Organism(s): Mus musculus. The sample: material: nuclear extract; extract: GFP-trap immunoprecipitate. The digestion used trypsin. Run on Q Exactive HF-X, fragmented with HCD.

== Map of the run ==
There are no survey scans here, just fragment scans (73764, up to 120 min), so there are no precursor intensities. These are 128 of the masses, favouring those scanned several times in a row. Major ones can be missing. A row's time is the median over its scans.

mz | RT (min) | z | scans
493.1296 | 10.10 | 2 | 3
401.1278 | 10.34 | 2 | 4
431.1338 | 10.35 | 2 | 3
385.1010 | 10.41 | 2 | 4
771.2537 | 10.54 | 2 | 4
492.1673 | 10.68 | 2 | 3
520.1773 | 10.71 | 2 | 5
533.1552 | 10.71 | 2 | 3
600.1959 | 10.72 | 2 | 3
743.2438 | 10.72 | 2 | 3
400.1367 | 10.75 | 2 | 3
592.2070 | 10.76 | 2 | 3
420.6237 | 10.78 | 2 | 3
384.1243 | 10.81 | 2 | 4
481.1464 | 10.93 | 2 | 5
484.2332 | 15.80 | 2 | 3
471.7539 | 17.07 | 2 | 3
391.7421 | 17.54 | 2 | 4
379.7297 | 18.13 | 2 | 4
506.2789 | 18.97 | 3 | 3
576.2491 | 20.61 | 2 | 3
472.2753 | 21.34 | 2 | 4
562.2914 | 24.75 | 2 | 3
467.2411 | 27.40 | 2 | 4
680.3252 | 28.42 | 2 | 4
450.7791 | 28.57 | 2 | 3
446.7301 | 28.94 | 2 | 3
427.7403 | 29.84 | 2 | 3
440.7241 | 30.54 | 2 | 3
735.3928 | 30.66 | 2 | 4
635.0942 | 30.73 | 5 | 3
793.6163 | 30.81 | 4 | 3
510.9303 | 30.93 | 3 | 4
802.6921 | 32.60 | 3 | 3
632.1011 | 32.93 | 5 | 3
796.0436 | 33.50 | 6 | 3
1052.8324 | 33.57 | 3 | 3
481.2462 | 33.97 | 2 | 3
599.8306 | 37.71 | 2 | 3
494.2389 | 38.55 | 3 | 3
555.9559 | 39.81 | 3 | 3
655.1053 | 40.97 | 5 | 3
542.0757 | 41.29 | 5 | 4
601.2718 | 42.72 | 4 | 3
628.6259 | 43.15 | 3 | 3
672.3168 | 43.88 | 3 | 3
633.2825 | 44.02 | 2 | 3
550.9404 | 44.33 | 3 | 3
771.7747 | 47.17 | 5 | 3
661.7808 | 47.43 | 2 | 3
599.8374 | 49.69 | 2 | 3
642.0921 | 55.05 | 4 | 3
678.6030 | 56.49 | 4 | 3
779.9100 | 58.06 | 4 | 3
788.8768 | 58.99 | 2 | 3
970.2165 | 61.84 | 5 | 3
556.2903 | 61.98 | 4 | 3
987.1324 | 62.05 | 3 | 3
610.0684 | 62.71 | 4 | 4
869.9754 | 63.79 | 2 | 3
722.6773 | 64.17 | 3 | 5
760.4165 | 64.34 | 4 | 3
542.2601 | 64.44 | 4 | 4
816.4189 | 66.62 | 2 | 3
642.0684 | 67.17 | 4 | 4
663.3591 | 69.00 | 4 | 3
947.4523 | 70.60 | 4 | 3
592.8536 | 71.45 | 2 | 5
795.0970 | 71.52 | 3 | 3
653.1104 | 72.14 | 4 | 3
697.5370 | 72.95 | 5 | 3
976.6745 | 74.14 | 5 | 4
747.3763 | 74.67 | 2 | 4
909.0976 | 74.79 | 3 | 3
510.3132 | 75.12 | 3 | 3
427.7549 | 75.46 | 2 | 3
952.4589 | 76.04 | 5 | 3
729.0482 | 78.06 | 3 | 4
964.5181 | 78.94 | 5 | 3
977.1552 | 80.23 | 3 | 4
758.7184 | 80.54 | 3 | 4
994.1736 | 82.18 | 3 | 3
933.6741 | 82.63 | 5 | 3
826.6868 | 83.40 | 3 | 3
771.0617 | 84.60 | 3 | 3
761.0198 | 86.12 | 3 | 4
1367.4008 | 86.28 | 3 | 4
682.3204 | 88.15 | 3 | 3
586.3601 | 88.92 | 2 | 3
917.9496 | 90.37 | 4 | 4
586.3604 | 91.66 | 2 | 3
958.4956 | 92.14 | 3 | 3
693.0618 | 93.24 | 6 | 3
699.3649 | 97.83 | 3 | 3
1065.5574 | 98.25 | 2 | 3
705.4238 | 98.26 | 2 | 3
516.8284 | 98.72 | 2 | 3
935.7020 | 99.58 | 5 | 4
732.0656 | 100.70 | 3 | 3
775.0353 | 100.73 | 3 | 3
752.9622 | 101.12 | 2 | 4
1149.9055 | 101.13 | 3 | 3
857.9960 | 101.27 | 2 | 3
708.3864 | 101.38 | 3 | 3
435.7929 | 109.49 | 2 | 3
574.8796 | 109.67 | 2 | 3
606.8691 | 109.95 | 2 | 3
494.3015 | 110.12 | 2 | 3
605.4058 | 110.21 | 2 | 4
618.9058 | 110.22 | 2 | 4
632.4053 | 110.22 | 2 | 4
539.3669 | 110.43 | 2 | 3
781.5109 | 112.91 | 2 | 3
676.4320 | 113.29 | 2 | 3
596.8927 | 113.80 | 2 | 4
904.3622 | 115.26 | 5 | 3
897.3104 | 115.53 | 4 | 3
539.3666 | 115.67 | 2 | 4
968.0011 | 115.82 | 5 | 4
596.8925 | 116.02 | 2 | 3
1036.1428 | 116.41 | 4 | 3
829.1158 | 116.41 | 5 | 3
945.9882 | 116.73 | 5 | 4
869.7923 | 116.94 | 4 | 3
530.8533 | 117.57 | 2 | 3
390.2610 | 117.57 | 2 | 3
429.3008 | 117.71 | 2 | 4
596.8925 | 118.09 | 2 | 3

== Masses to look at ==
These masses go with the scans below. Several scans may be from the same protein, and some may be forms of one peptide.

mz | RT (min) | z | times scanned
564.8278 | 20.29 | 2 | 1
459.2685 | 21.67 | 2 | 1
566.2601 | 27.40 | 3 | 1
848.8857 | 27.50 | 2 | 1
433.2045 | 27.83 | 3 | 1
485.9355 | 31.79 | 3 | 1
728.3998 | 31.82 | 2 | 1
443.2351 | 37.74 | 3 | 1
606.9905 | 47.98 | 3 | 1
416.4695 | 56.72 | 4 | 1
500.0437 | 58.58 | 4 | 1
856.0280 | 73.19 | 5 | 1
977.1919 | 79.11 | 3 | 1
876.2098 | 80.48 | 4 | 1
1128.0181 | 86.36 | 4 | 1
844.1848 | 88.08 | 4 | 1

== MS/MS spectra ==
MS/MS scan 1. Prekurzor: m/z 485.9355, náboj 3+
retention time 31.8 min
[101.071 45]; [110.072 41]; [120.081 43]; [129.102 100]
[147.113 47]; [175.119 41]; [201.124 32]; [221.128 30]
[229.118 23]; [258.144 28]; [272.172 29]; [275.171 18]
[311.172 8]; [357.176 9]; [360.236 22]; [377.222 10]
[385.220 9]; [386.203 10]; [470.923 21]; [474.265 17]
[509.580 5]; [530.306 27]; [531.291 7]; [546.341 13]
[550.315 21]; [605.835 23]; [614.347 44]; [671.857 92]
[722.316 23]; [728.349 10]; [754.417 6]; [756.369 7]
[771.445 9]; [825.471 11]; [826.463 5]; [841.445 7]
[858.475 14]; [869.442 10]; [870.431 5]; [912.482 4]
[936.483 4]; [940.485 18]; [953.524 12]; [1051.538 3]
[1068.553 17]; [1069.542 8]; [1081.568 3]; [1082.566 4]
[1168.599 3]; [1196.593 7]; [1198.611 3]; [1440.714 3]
Labelled peaks: 101.071 = imm. Q; 129.102 = y1-H2O; 147.113 = y1; 201.124 = a2; 229.118 = b2; 258.144 = y2-NH3; 275.171 = y2; 357.176 = b3; 385.220 = y3-H2O; 386.203 = y3-NH3; 474.265 = y4; 550.315 = y9++; 605.835 = y10-NH3++; 614.347 = y10++; 671.857 = y11++; 869.442 = b7
ID: IDQLNRELAQQK
Probability correct: 99%
From: MICOS complex subunit Mic60 (Immt, Q8CAQ8)

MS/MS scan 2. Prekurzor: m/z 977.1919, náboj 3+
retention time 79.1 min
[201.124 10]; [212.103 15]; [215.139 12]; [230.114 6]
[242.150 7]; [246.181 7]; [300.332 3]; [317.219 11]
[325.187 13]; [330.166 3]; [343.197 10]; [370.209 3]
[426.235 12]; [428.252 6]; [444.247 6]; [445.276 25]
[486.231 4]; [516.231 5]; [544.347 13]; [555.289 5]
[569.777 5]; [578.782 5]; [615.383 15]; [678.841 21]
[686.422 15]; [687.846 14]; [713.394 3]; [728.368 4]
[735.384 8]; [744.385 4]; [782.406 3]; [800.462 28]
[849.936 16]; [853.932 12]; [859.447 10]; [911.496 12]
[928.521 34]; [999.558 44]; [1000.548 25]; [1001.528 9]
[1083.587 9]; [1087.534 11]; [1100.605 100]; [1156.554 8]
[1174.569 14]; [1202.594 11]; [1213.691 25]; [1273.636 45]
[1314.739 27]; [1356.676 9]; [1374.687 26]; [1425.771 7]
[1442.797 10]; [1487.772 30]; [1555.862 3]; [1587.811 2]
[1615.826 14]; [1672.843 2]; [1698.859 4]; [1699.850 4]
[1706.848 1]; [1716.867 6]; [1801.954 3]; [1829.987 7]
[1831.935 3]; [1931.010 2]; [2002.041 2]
Labelled peaks: 201.124 = b2; 212.103 = int QT-H2O; 215.139 = int TL; 230.114 = int QT; 242.150 = int LQ; 246.181 = y2; 317.219 = y3; 325.187 = int TLQ-H2O; 330.166 = b3; 343.197 = int TLQ; 370.209 = int AAVQ; 428.252 = y4-NH3; 444.247 = int TLQT; 445.276 = y4; 516.231 = b5; 544.347 = y5; 578.782 = b11-H2O++; 615.383 = y6; 678.841 = b13-H2O++; 686.422 = y7; 687.846 = b13++; 713.394 = y14-NH3++; 735.384 = b14-H2O++; 744.385 = b14++; 800.462 = y8; 849.936 = b16-H2O++; 911.496 = y9-NH3; 928.521 = y9; 999.558 = y10; 1001.528 = b19++; 1083.587 = y11-NH3; 1087.534 = b10; 1100.605 = y11; 1156.554 = b11-H2O; 1174.569 = b11; 1213.691 = y12; 1273.636 = b12; 1314.739 = y13; 1356.676 = b13-H2O; 1374.687 = b13; 1425.771 = y14-NH3; 1442.797 = y14; 1487.772 = b14; 1615.826 = b15; 1698.859 = b16-H2O; 1699.850 = b16-NH3; 1716.867 = b16; 1931.010 = b18; 2002.041 = b19
ID: SLEDALNRTSSVTLQTITAQNAAVQAVK
Probability correct: 99%
From: MICOS complex subunit Mic60 (Immt, Q8CAQ8)

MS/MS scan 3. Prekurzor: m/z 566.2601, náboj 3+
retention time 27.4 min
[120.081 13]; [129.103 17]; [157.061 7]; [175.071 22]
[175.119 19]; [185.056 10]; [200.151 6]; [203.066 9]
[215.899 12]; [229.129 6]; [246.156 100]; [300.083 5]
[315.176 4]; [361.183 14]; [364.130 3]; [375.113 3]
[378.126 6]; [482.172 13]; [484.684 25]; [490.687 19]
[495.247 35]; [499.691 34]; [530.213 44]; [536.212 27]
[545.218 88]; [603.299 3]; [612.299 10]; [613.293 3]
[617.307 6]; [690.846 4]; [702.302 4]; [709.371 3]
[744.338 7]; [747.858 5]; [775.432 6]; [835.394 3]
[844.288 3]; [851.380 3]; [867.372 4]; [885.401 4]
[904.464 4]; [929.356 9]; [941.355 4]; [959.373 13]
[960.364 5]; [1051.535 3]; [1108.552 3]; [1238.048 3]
Labelled peaks: 120.081 = imm. F; 129.103 = y1-H2O; 175.071 = a2; 185.056 = b2-H2O; 203.066 = b2; 300.083 = b3-H2O; 375.113 = b4; 603.299 = y11-H2O++; 612.299 = y11++; 747.858 = y14++; 775.432 = y7; 904.464 = y8; 1051.535 = y9; 1108.552 = y10
ID: DSDGVDGFEAEGKKDK
Probability correct: 90%
From: Zinc finger RNA-binding protein (Zfr, O88532)

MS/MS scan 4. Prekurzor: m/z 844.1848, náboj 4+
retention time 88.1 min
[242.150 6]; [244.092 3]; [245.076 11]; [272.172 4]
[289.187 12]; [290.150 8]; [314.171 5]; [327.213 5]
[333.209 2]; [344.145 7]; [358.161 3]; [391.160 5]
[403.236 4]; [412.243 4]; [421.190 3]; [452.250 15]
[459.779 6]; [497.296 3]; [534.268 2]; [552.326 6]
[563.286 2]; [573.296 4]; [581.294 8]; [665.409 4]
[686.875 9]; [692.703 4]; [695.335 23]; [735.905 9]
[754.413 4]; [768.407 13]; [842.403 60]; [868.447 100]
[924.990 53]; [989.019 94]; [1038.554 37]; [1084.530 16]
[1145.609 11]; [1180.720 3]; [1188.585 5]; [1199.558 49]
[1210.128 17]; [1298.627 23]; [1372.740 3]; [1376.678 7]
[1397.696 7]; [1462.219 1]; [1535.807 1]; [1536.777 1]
Labelled peaks: 242.150 = int QL; 244.092 = int NE; 245.076 = int DE; 289.187 = y3; 314.171 = int AEI; 327.213 = b3; 333.209 = b6++; 344.145 = int VDE; 358.161 = int DEI; 391.160 = int FNE; 403.236 = b8-H2O++; 412.243 = b8++; 452.250 = y4; 459.779 = b9-H2O++; 497.296 = b10++; 552.326 = b5; 563.286 = y5-H2O; 581.294 = y5; 665.409 = b6; 686.875 = b14++; 692.703 = b20+++; 695.335 = y6; 768.407 = b15++; 842.403 = y7; 868.447 = b17++; 924.990 = b18++; 989.019 = b19++; 1038.554 = b20++; 1084.530 = y9; 1145.609 = b22++; 1199.558 = y10; 1210.128 = b23++; 1298.627 = y11; 1372.740 = b14; 1397.696 = y12; 1535.807 = b15
ID: RGLPQLGTLGAGNHYAEIQVVDEIFNEYAAK
Probability correct: 99%
From: RNA-splicing ligase RtcB homolog (Rtcb, Q99LF4)

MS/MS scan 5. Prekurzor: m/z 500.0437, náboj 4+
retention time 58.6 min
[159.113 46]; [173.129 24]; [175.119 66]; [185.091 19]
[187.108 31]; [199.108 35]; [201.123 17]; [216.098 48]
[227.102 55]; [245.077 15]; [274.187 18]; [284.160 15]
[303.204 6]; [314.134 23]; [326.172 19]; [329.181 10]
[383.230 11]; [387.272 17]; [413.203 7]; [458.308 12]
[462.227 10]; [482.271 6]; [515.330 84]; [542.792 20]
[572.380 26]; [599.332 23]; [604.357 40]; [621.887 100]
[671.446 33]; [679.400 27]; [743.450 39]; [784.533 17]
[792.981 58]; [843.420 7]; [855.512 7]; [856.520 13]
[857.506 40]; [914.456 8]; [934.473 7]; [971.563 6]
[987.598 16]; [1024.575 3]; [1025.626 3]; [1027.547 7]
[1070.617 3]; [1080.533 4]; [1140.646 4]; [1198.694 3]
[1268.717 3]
Labelled peaks: 159.113 = a2; 175.119 = y1; 185.091 = int SP; 187.108 = b2; 199.108 = int PE-CO; 227.102 = int PE; 274.187 = y2; 284.160 = b3; 314.134 = int SPE; 326.172 = int PEV; 387.272 = y3; 413.203 = b4; 458.308 = y4; 515.330 = y5; 604.357 = y16+++; 621.887 = y11++; 679.400 = y12++; 743.450 = y13++; 792.981 = y14++; 857.506 = y15++; 987.598 = y9
ID: VSPEVKDVRPYIVGAIVR
Probability correct: 99%
From: Leucine-rich repeat-containing protein 47 (Lrrc47, Q505F5)

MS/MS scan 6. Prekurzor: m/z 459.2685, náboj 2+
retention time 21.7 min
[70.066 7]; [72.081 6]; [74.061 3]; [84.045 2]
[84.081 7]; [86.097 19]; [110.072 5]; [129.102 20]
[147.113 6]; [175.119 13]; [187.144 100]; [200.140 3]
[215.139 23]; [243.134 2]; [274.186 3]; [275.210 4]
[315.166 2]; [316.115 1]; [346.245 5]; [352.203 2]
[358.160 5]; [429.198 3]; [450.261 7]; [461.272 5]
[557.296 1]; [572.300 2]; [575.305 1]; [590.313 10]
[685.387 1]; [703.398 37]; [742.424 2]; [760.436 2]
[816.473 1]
Labelled peaks: 74.061 = a1; 84.045 = imm. E-H2O; 84.081 = imm. K-NH3; 86.097 = imm. L/I; 129.102 = y1-H2O; 147.113 = y1; 187.144 = a2; 200.140 = int AK; 215.139 = b2; 243.134 = int IE; 275.210 = y2; 315.166 = int DAK; 316.115 = int EDA; 346.245 = y3; 352.203 = y6++; 358.160 = int IED; 429.198 = int IEDA; 450.261 = p-H2O++; 461.272 = y4; 590.313 = y5; 685.387 = y6-H2O; 703.398 = y6
ID: TIIEDAKK
Probability correct: 99%
From: MICOS complex subunit Mic60 (Immt, Q8CAQ8)

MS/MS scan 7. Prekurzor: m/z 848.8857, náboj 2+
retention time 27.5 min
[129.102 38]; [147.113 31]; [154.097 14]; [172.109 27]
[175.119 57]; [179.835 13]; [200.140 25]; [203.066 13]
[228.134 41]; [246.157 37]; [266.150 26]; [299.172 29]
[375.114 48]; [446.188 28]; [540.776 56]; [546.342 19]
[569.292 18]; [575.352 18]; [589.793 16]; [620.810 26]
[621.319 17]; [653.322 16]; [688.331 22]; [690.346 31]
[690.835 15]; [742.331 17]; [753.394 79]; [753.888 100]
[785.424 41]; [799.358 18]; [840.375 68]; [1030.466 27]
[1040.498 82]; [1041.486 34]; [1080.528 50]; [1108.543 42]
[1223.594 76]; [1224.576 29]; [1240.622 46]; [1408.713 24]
Labelled peaks: 129.102 = y1-H2O; 147.113 = y1; 203.066 = b2; 375.114 = b4; 575.352 = y5; 653.322 = y12-NH3++; 690.346 = y13++; 840.375 = p-NH3++; 1223.594 = y11
ID: DSDGVDGFEAEGKKDK
Probability correct: 90%
From: Zinc finger RNA-binding protein (Zfr, O88532)
Probable second peptide in the scan: NLAPHHASPDPPAPTSASDLHREK (3+), giving 228.134 = b2; 299.172 = b3; 1040.498 = b10; 1240.622 = y11; 1408.713 = y13

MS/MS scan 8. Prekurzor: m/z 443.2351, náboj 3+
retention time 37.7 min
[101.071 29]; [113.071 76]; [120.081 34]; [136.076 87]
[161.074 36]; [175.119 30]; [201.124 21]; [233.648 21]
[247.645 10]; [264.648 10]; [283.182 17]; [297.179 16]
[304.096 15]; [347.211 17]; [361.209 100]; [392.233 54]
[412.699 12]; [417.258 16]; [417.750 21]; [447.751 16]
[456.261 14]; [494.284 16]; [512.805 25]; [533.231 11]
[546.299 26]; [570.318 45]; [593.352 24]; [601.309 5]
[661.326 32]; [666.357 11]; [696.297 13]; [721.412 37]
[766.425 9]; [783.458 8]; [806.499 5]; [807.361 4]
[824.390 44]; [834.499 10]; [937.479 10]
Labelled peaks: 101.071 = imm. Q; 161.074 = a2; 175.119 = y1; 304.096 = b3; 392.233 = y7++; 447.751 = y8-NH3++; 456.261 = y8++; 512.805 = y9++; 570.318 = y10++; 766.425 = y7-NH3; 783.458 = y7
ID: GMDLQPGNALRR
Probability correct: 90%
From: Leucine-rich repeat-containing protein 47 (Lrrc47, Q505F5)
Probable second peptide in the scan: HRSIVQIIYDENRK (4+), giving 417.258 = y3; 494.284 = b4; 546.299 = y4; 593.352 = b5; 661.326 = y5; 721.412 = b6; 824.390 = y6; 834.499 = b7; 937.479 = y7

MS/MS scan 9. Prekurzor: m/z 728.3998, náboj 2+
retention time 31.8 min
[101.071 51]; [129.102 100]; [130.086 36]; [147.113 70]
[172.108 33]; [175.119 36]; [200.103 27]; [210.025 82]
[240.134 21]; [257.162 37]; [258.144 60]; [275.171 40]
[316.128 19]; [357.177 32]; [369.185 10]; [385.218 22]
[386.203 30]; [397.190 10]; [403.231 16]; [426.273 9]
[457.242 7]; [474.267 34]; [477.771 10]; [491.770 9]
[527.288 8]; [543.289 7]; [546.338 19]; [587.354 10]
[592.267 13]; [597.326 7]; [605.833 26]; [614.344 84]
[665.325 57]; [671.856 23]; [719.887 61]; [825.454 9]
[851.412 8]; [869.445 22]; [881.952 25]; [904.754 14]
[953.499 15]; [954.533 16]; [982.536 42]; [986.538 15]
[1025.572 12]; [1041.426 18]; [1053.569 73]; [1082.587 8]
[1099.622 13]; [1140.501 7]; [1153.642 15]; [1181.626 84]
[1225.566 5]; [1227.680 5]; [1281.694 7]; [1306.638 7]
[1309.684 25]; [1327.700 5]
The same neutral mass as scan 1, at another charge and at about the same time. The peaks in common include that scan's b3, b7, y1, y2, y4, y10++ and y11++.
Labelled peaks: 101.071 = imm. Q; 129.102 = y1-H2O; 130.086 = y1-NH3; 147.113 = y1; 172.108 = int AQ-CO; 200.103 = int AQ; 257.162 = y2-H2O; 258.144 = y2-NH3; 275.171 = y2; 357.177 = b3; 385.218 = y3-H2O; 386.203 = y3-NH3; 403.231 = y3; 457.242 = y4-NH3; 474.267 = y4; 491.770 = b8++; 527.288 = b9++; 587.354 = y5; 605.833 = y10-NH3++; 614.344 = y10++; 671.856 = y11++; 719.887 = p-NH3++; 869.445 = b7; 954.533 = a8; 982.536 = b8; 986.538 = y8; 1025.572 = a9; 1053.569 = b9; 1082.587 = y9-NH3; 1099.622 = y9; 1181.626 = b10; 1227.680 = y10; 1281.694 = a11; 1309.684 = b11
ID: IDQLNRELAQQK
Probability correct: 99%
From: MICOS complex subunit Mic60 (Immt, Q8CAQ8)

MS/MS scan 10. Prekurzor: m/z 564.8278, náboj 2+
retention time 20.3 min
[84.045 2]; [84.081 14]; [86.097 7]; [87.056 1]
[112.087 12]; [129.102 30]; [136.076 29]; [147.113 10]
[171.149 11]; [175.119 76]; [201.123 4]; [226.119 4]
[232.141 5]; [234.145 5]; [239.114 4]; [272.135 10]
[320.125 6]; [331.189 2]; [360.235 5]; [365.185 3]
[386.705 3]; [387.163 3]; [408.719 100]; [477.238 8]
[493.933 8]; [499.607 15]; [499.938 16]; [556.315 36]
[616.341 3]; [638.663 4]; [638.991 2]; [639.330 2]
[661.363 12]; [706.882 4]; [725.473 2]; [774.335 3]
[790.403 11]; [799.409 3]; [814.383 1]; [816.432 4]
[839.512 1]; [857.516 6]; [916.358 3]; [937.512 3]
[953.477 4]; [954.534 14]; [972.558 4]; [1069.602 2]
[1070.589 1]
Labelled peaks: 84.081 = imm. K-NH3; 86.097 = imm. L/I; 87.056 = imm. N; 112.087 = imm. R-NH3; 175.119 = y1; 272.135 = b2; 387.163 = y3-NH3; 556.315 = p-NH3++; 616.341 = y5; 725.473 = b6; 839.512 = b7; 857.516 = y7; 937.512 = b8-NH3; 954.534 = b8; 972.558 = y8
ID: RDKIIVNDR
Probability correct: 99%
From: RNA-splicing ligase RtcB homolog (Rtcb, Q99LF4)

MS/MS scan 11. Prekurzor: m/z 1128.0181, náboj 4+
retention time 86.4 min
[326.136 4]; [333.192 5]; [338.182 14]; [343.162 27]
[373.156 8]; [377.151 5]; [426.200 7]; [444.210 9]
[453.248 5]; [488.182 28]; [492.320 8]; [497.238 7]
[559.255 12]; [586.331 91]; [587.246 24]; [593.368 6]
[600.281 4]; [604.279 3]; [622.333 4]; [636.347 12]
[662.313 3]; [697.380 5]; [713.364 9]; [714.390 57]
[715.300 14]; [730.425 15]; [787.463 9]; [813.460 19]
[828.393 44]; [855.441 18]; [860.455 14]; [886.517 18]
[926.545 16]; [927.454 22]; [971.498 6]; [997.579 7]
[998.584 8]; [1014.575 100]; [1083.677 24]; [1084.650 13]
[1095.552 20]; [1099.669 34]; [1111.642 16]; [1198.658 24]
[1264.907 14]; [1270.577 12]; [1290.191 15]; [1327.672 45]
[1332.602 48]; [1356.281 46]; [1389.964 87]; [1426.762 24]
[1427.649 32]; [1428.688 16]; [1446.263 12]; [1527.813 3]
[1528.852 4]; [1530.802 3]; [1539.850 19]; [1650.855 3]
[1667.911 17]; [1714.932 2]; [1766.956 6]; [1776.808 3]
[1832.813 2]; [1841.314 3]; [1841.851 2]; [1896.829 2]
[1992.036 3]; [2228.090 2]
Labelled peaks: none made
ID: no reliable match

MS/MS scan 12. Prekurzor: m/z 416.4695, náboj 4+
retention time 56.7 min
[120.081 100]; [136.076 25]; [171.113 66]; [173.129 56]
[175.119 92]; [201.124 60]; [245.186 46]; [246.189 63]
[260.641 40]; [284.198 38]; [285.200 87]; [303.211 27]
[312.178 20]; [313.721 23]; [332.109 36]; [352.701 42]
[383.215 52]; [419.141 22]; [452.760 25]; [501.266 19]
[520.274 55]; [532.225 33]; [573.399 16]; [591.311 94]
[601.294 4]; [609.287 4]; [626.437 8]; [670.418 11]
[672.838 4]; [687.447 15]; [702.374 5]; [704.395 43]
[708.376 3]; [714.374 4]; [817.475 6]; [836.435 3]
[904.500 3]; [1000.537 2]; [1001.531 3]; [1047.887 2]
Labelled peaks: 173.129 = a2; 175.119 = y1; 201.124 = b2; 260.641 = y4++; 312.178 = y2; 332.109 = int TDD; 352.701 = y6++; 383.215 = y3; 419.141 = int STDD; 452.760 = y8++; 501.266 = y9-NH3++; 520.274 = y4; 532.225 = b5; 591.311 = y5; 672.838 = y12-NH3++; 704.395 = y6; 817.475 = y7; 1000.537 = y9-H2O; 1001.531 = y9-NH3
ID: LSTDDLNSLIAHAHR
Probability correct: 99%
From: MICOS complex subunit Mic60 (Immt, Q8CAQ8)

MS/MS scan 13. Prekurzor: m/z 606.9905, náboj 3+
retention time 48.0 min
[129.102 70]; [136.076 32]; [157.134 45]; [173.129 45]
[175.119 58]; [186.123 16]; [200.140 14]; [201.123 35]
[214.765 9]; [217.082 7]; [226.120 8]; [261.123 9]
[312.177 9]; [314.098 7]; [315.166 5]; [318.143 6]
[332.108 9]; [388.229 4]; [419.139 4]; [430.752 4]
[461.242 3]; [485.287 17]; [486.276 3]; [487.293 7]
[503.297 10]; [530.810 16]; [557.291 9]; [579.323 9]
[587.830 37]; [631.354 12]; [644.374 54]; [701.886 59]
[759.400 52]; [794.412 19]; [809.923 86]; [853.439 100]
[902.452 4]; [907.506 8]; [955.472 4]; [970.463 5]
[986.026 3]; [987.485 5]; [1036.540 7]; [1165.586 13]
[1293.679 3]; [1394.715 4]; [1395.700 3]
Against scan 12, this peptide measures about 156.10 Da heavier. The peaks in common include scan 12's b2 and y1. Moved by the same mass, divided by the ion's charge: scan 12's y6++ to 430.752 (y7++ here), y8++ to 530.810 (y9++ here).
Labelled peaks: 173.129 = a2; 175.119 = y1; 201.123 = b2; 217.082 = int TD; 314.098 = int TDD-H2O; 315.166 = int LNS; 332.108 = int TDD; 419.139 = int STDD; 430.752 = y7++; 487.293 = y8++; 530.810 = y9++; 579.323 = y10-NH3++; 587.830 = y10++; 644.374 = y11++; 701.886 = y12++; 759.400 = y13++; 809.923 = y14++; 853.439 = y15++
ID: LSTDDLNSLIAHAHRR
Probability correct: 99%
From: MICOS complex subunit Mic60 (Immt, Q8CAQ8)

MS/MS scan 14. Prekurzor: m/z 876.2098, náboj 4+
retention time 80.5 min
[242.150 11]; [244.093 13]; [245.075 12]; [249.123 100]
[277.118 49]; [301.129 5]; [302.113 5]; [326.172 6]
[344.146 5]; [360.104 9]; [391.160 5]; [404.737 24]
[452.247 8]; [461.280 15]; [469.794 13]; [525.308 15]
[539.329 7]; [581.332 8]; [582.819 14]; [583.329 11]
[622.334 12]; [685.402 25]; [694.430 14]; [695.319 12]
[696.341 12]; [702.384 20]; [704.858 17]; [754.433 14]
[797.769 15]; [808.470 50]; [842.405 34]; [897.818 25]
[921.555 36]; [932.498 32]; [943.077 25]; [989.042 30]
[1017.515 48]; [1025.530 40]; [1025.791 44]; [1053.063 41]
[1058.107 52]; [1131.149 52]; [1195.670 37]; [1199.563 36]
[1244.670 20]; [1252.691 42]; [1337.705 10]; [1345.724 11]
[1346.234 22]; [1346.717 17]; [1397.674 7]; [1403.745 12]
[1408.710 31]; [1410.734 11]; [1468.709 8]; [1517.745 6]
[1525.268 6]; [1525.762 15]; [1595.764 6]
Compared with scan 4, the neutral mass is about 128.10 Da heavier. Shared peaks include scan 4's y4, y7, y10 and y12. Shifted by that mass, divided by the ion's charge: that scan's b17++ to 932.498 (b18++ here), b18++ to 989.042 (b19++ here), b19++ to 1053.063 (b20++ here).
Labelled peaks: 242.150 = int LGA; 344.146 = int VDE; 391.160 = int FNE; 452.247 = y4; 702.384 = b20+++; 842.405 = y7; 932.498 = b18++; 989.042 = b19++; 1017.515 = b28+++; 1053.063 = b20++; 1199.563 = y10; 1397.674 = y12; 1525.762 = y13
ID: KRGLPQLGTLGAGNHYAEIQVVDEIFNEYAAK
Probability correct: 60%
From: RNA-splicing ligase RtcB homolog (Rtcb, Q99LF4), if the peptide is right

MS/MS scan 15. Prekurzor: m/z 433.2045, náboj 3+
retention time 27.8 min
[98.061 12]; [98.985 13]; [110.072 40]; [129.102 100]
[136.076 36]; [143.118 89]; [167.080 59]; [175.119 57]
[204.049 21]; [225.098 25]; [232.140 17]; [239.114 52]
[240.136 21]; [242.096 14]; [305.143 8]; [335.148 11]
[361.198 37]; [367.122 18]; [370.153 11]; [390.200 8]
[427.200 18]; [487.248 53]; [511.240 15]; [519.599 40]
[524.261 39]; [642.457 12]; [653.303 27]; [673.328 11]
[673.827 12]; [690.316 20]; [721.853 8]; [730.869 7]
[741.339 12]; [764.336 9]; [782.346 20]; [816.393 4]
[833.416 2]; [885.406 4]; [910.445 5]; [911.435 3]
Labelled peaks: 136.076 = imm. Y; 175.119 = y1; 242.096 = b2-H2O; 361.198 = y2; 370.153 = b3-H2O; 427.200 = p-H2O+++; 511.240 = y7-NH3++; 524.261 = y3; 653.303 = y4; 764.336 = y5-H2O; 782.346 = y5; 910.445 = y6
ID: QMQKEEYWR
Probability correct: 99%
From: Zinc finger RNA-binding protein (Zfr, O88532)

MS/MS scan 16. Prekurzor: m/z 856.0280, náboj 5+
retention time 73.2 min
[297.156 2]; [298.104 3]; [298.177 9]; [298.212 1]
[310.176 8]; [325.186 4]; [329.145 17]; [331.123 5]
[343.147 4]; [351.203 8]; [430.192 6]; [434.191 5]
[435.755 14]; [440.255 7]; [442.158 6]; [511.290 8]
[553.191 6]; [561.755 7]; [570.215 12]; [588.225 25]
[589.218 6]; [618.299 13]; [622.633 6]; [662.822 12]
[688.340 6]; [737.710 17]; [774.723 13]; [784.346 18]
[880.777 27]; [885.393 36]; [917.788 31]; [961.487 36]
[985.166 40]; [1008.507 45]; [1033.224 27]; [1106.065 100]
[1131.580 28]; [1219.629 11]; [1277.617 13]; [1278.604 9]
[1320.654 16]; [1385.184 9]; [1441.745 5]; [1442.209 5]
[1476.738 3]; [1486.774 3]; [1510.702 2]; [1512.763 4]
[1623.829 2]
Labelled peaks: 298.104 = b3-NH3; 298.177 = int PVT; 325.186 = int VQP; 331.123 = int QSD; 430.192 = int QSDV; 442.158 = b5-NH3; 511.290 = int PASLAA; 570.215 = b6-H2O; 588.225 = b6; 737.710 = y19+++; 784.346 = b8; 880.777 = y23+++; 885.393 = b9; 1008.507 = y27+++; 1106.065 = y19++; 1219.629 = y21++; 1277.617 = b26-NH3++; 1320.654 = y23++; 1476.738 = y26++
ID: QDAGSEPVTPASLAALQSDVQPVGHDYVEEVRNDEGKVIR
Probability correct: 60%
From: Zinc finger RNA-binding protein (Zfr, O88532), if the peptide is right

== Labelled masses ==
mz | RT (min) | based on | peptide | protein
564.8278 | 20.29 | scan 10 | RDKIIVNDR | Rtcb
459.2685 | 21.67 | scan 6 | TIIEDAKK | Immt
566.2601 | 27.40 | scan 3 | DSDGVDGFEAEGKKDK | Zfr
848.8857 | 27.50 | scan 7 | DSDGVDGFEAEGKKDK | Zfr
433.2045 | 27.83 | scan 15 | QMQKEEYWR | Zfr
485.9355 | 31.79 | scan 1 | IDQLNRELAQQK | Immt
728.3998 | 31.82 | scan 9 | IDQLNRELAQQK | Immt
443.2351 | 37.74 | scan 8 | GMDLQPGNALRR | Lrrc47
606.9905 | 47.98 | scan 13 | LSTDDLNSLIAHAHRR | Immt
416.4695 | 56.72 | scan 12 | LSTDDLNSLIAHAHR | Immt
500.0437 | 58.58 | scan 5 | VSPEVKDVRPYIVGAIVR | Lrrc47
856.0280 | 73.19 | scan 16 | QDAGSEPVTPASLAALQSDVQPVGHDYVEEVRNDEGKVIR (uncertain) | Zfr, if the peptide is right
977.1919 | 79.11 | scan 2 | SLEDALNRTSSVTLQTITAQNAAVQAVK | Immt
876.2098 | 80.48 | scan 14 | KRGLPQLGTLGAGNHYAEIQVVDEIFNEYAAK (uncertain) | Rtcb, if the peptide is right
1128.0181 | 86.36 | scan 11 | not assigned | -
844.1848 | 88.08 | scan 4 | RGLPQLGTLGAGNHYAEIQVVDEIFNEYAAK | Rtcb

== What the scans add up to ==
- Scans 1, 2, 6, 9, 12 and 13: 5 peptides of MICOS complex subunit Mic60 (Immt, Q8CAQ8). These scans cover residues 222-249, 306-313 and 395-422 of its 757 residues.
- Scans 3, 7 and 15: 2 peptides of Zinc finger RNA-binding protein (Zfr, O88532). These scans cover residues 639-647 and 1053-1068 of its 1074 residues. Scan 16 may belong here too.
- Scans 4 and 10: 2 peptides of RNA-splicing ligase RtcB homolog (Rtcb, Q99LF4). These scans cover residues 214-244 and 283-291 of its 505 residues. Scan 14 may belong here too.
- Scans 5 and 8: 2 peptides of Leucine-rich repeat-containing protein 47 (Lrrc47, Q505F5). These scans cover residues 324-353 of its 581 residues.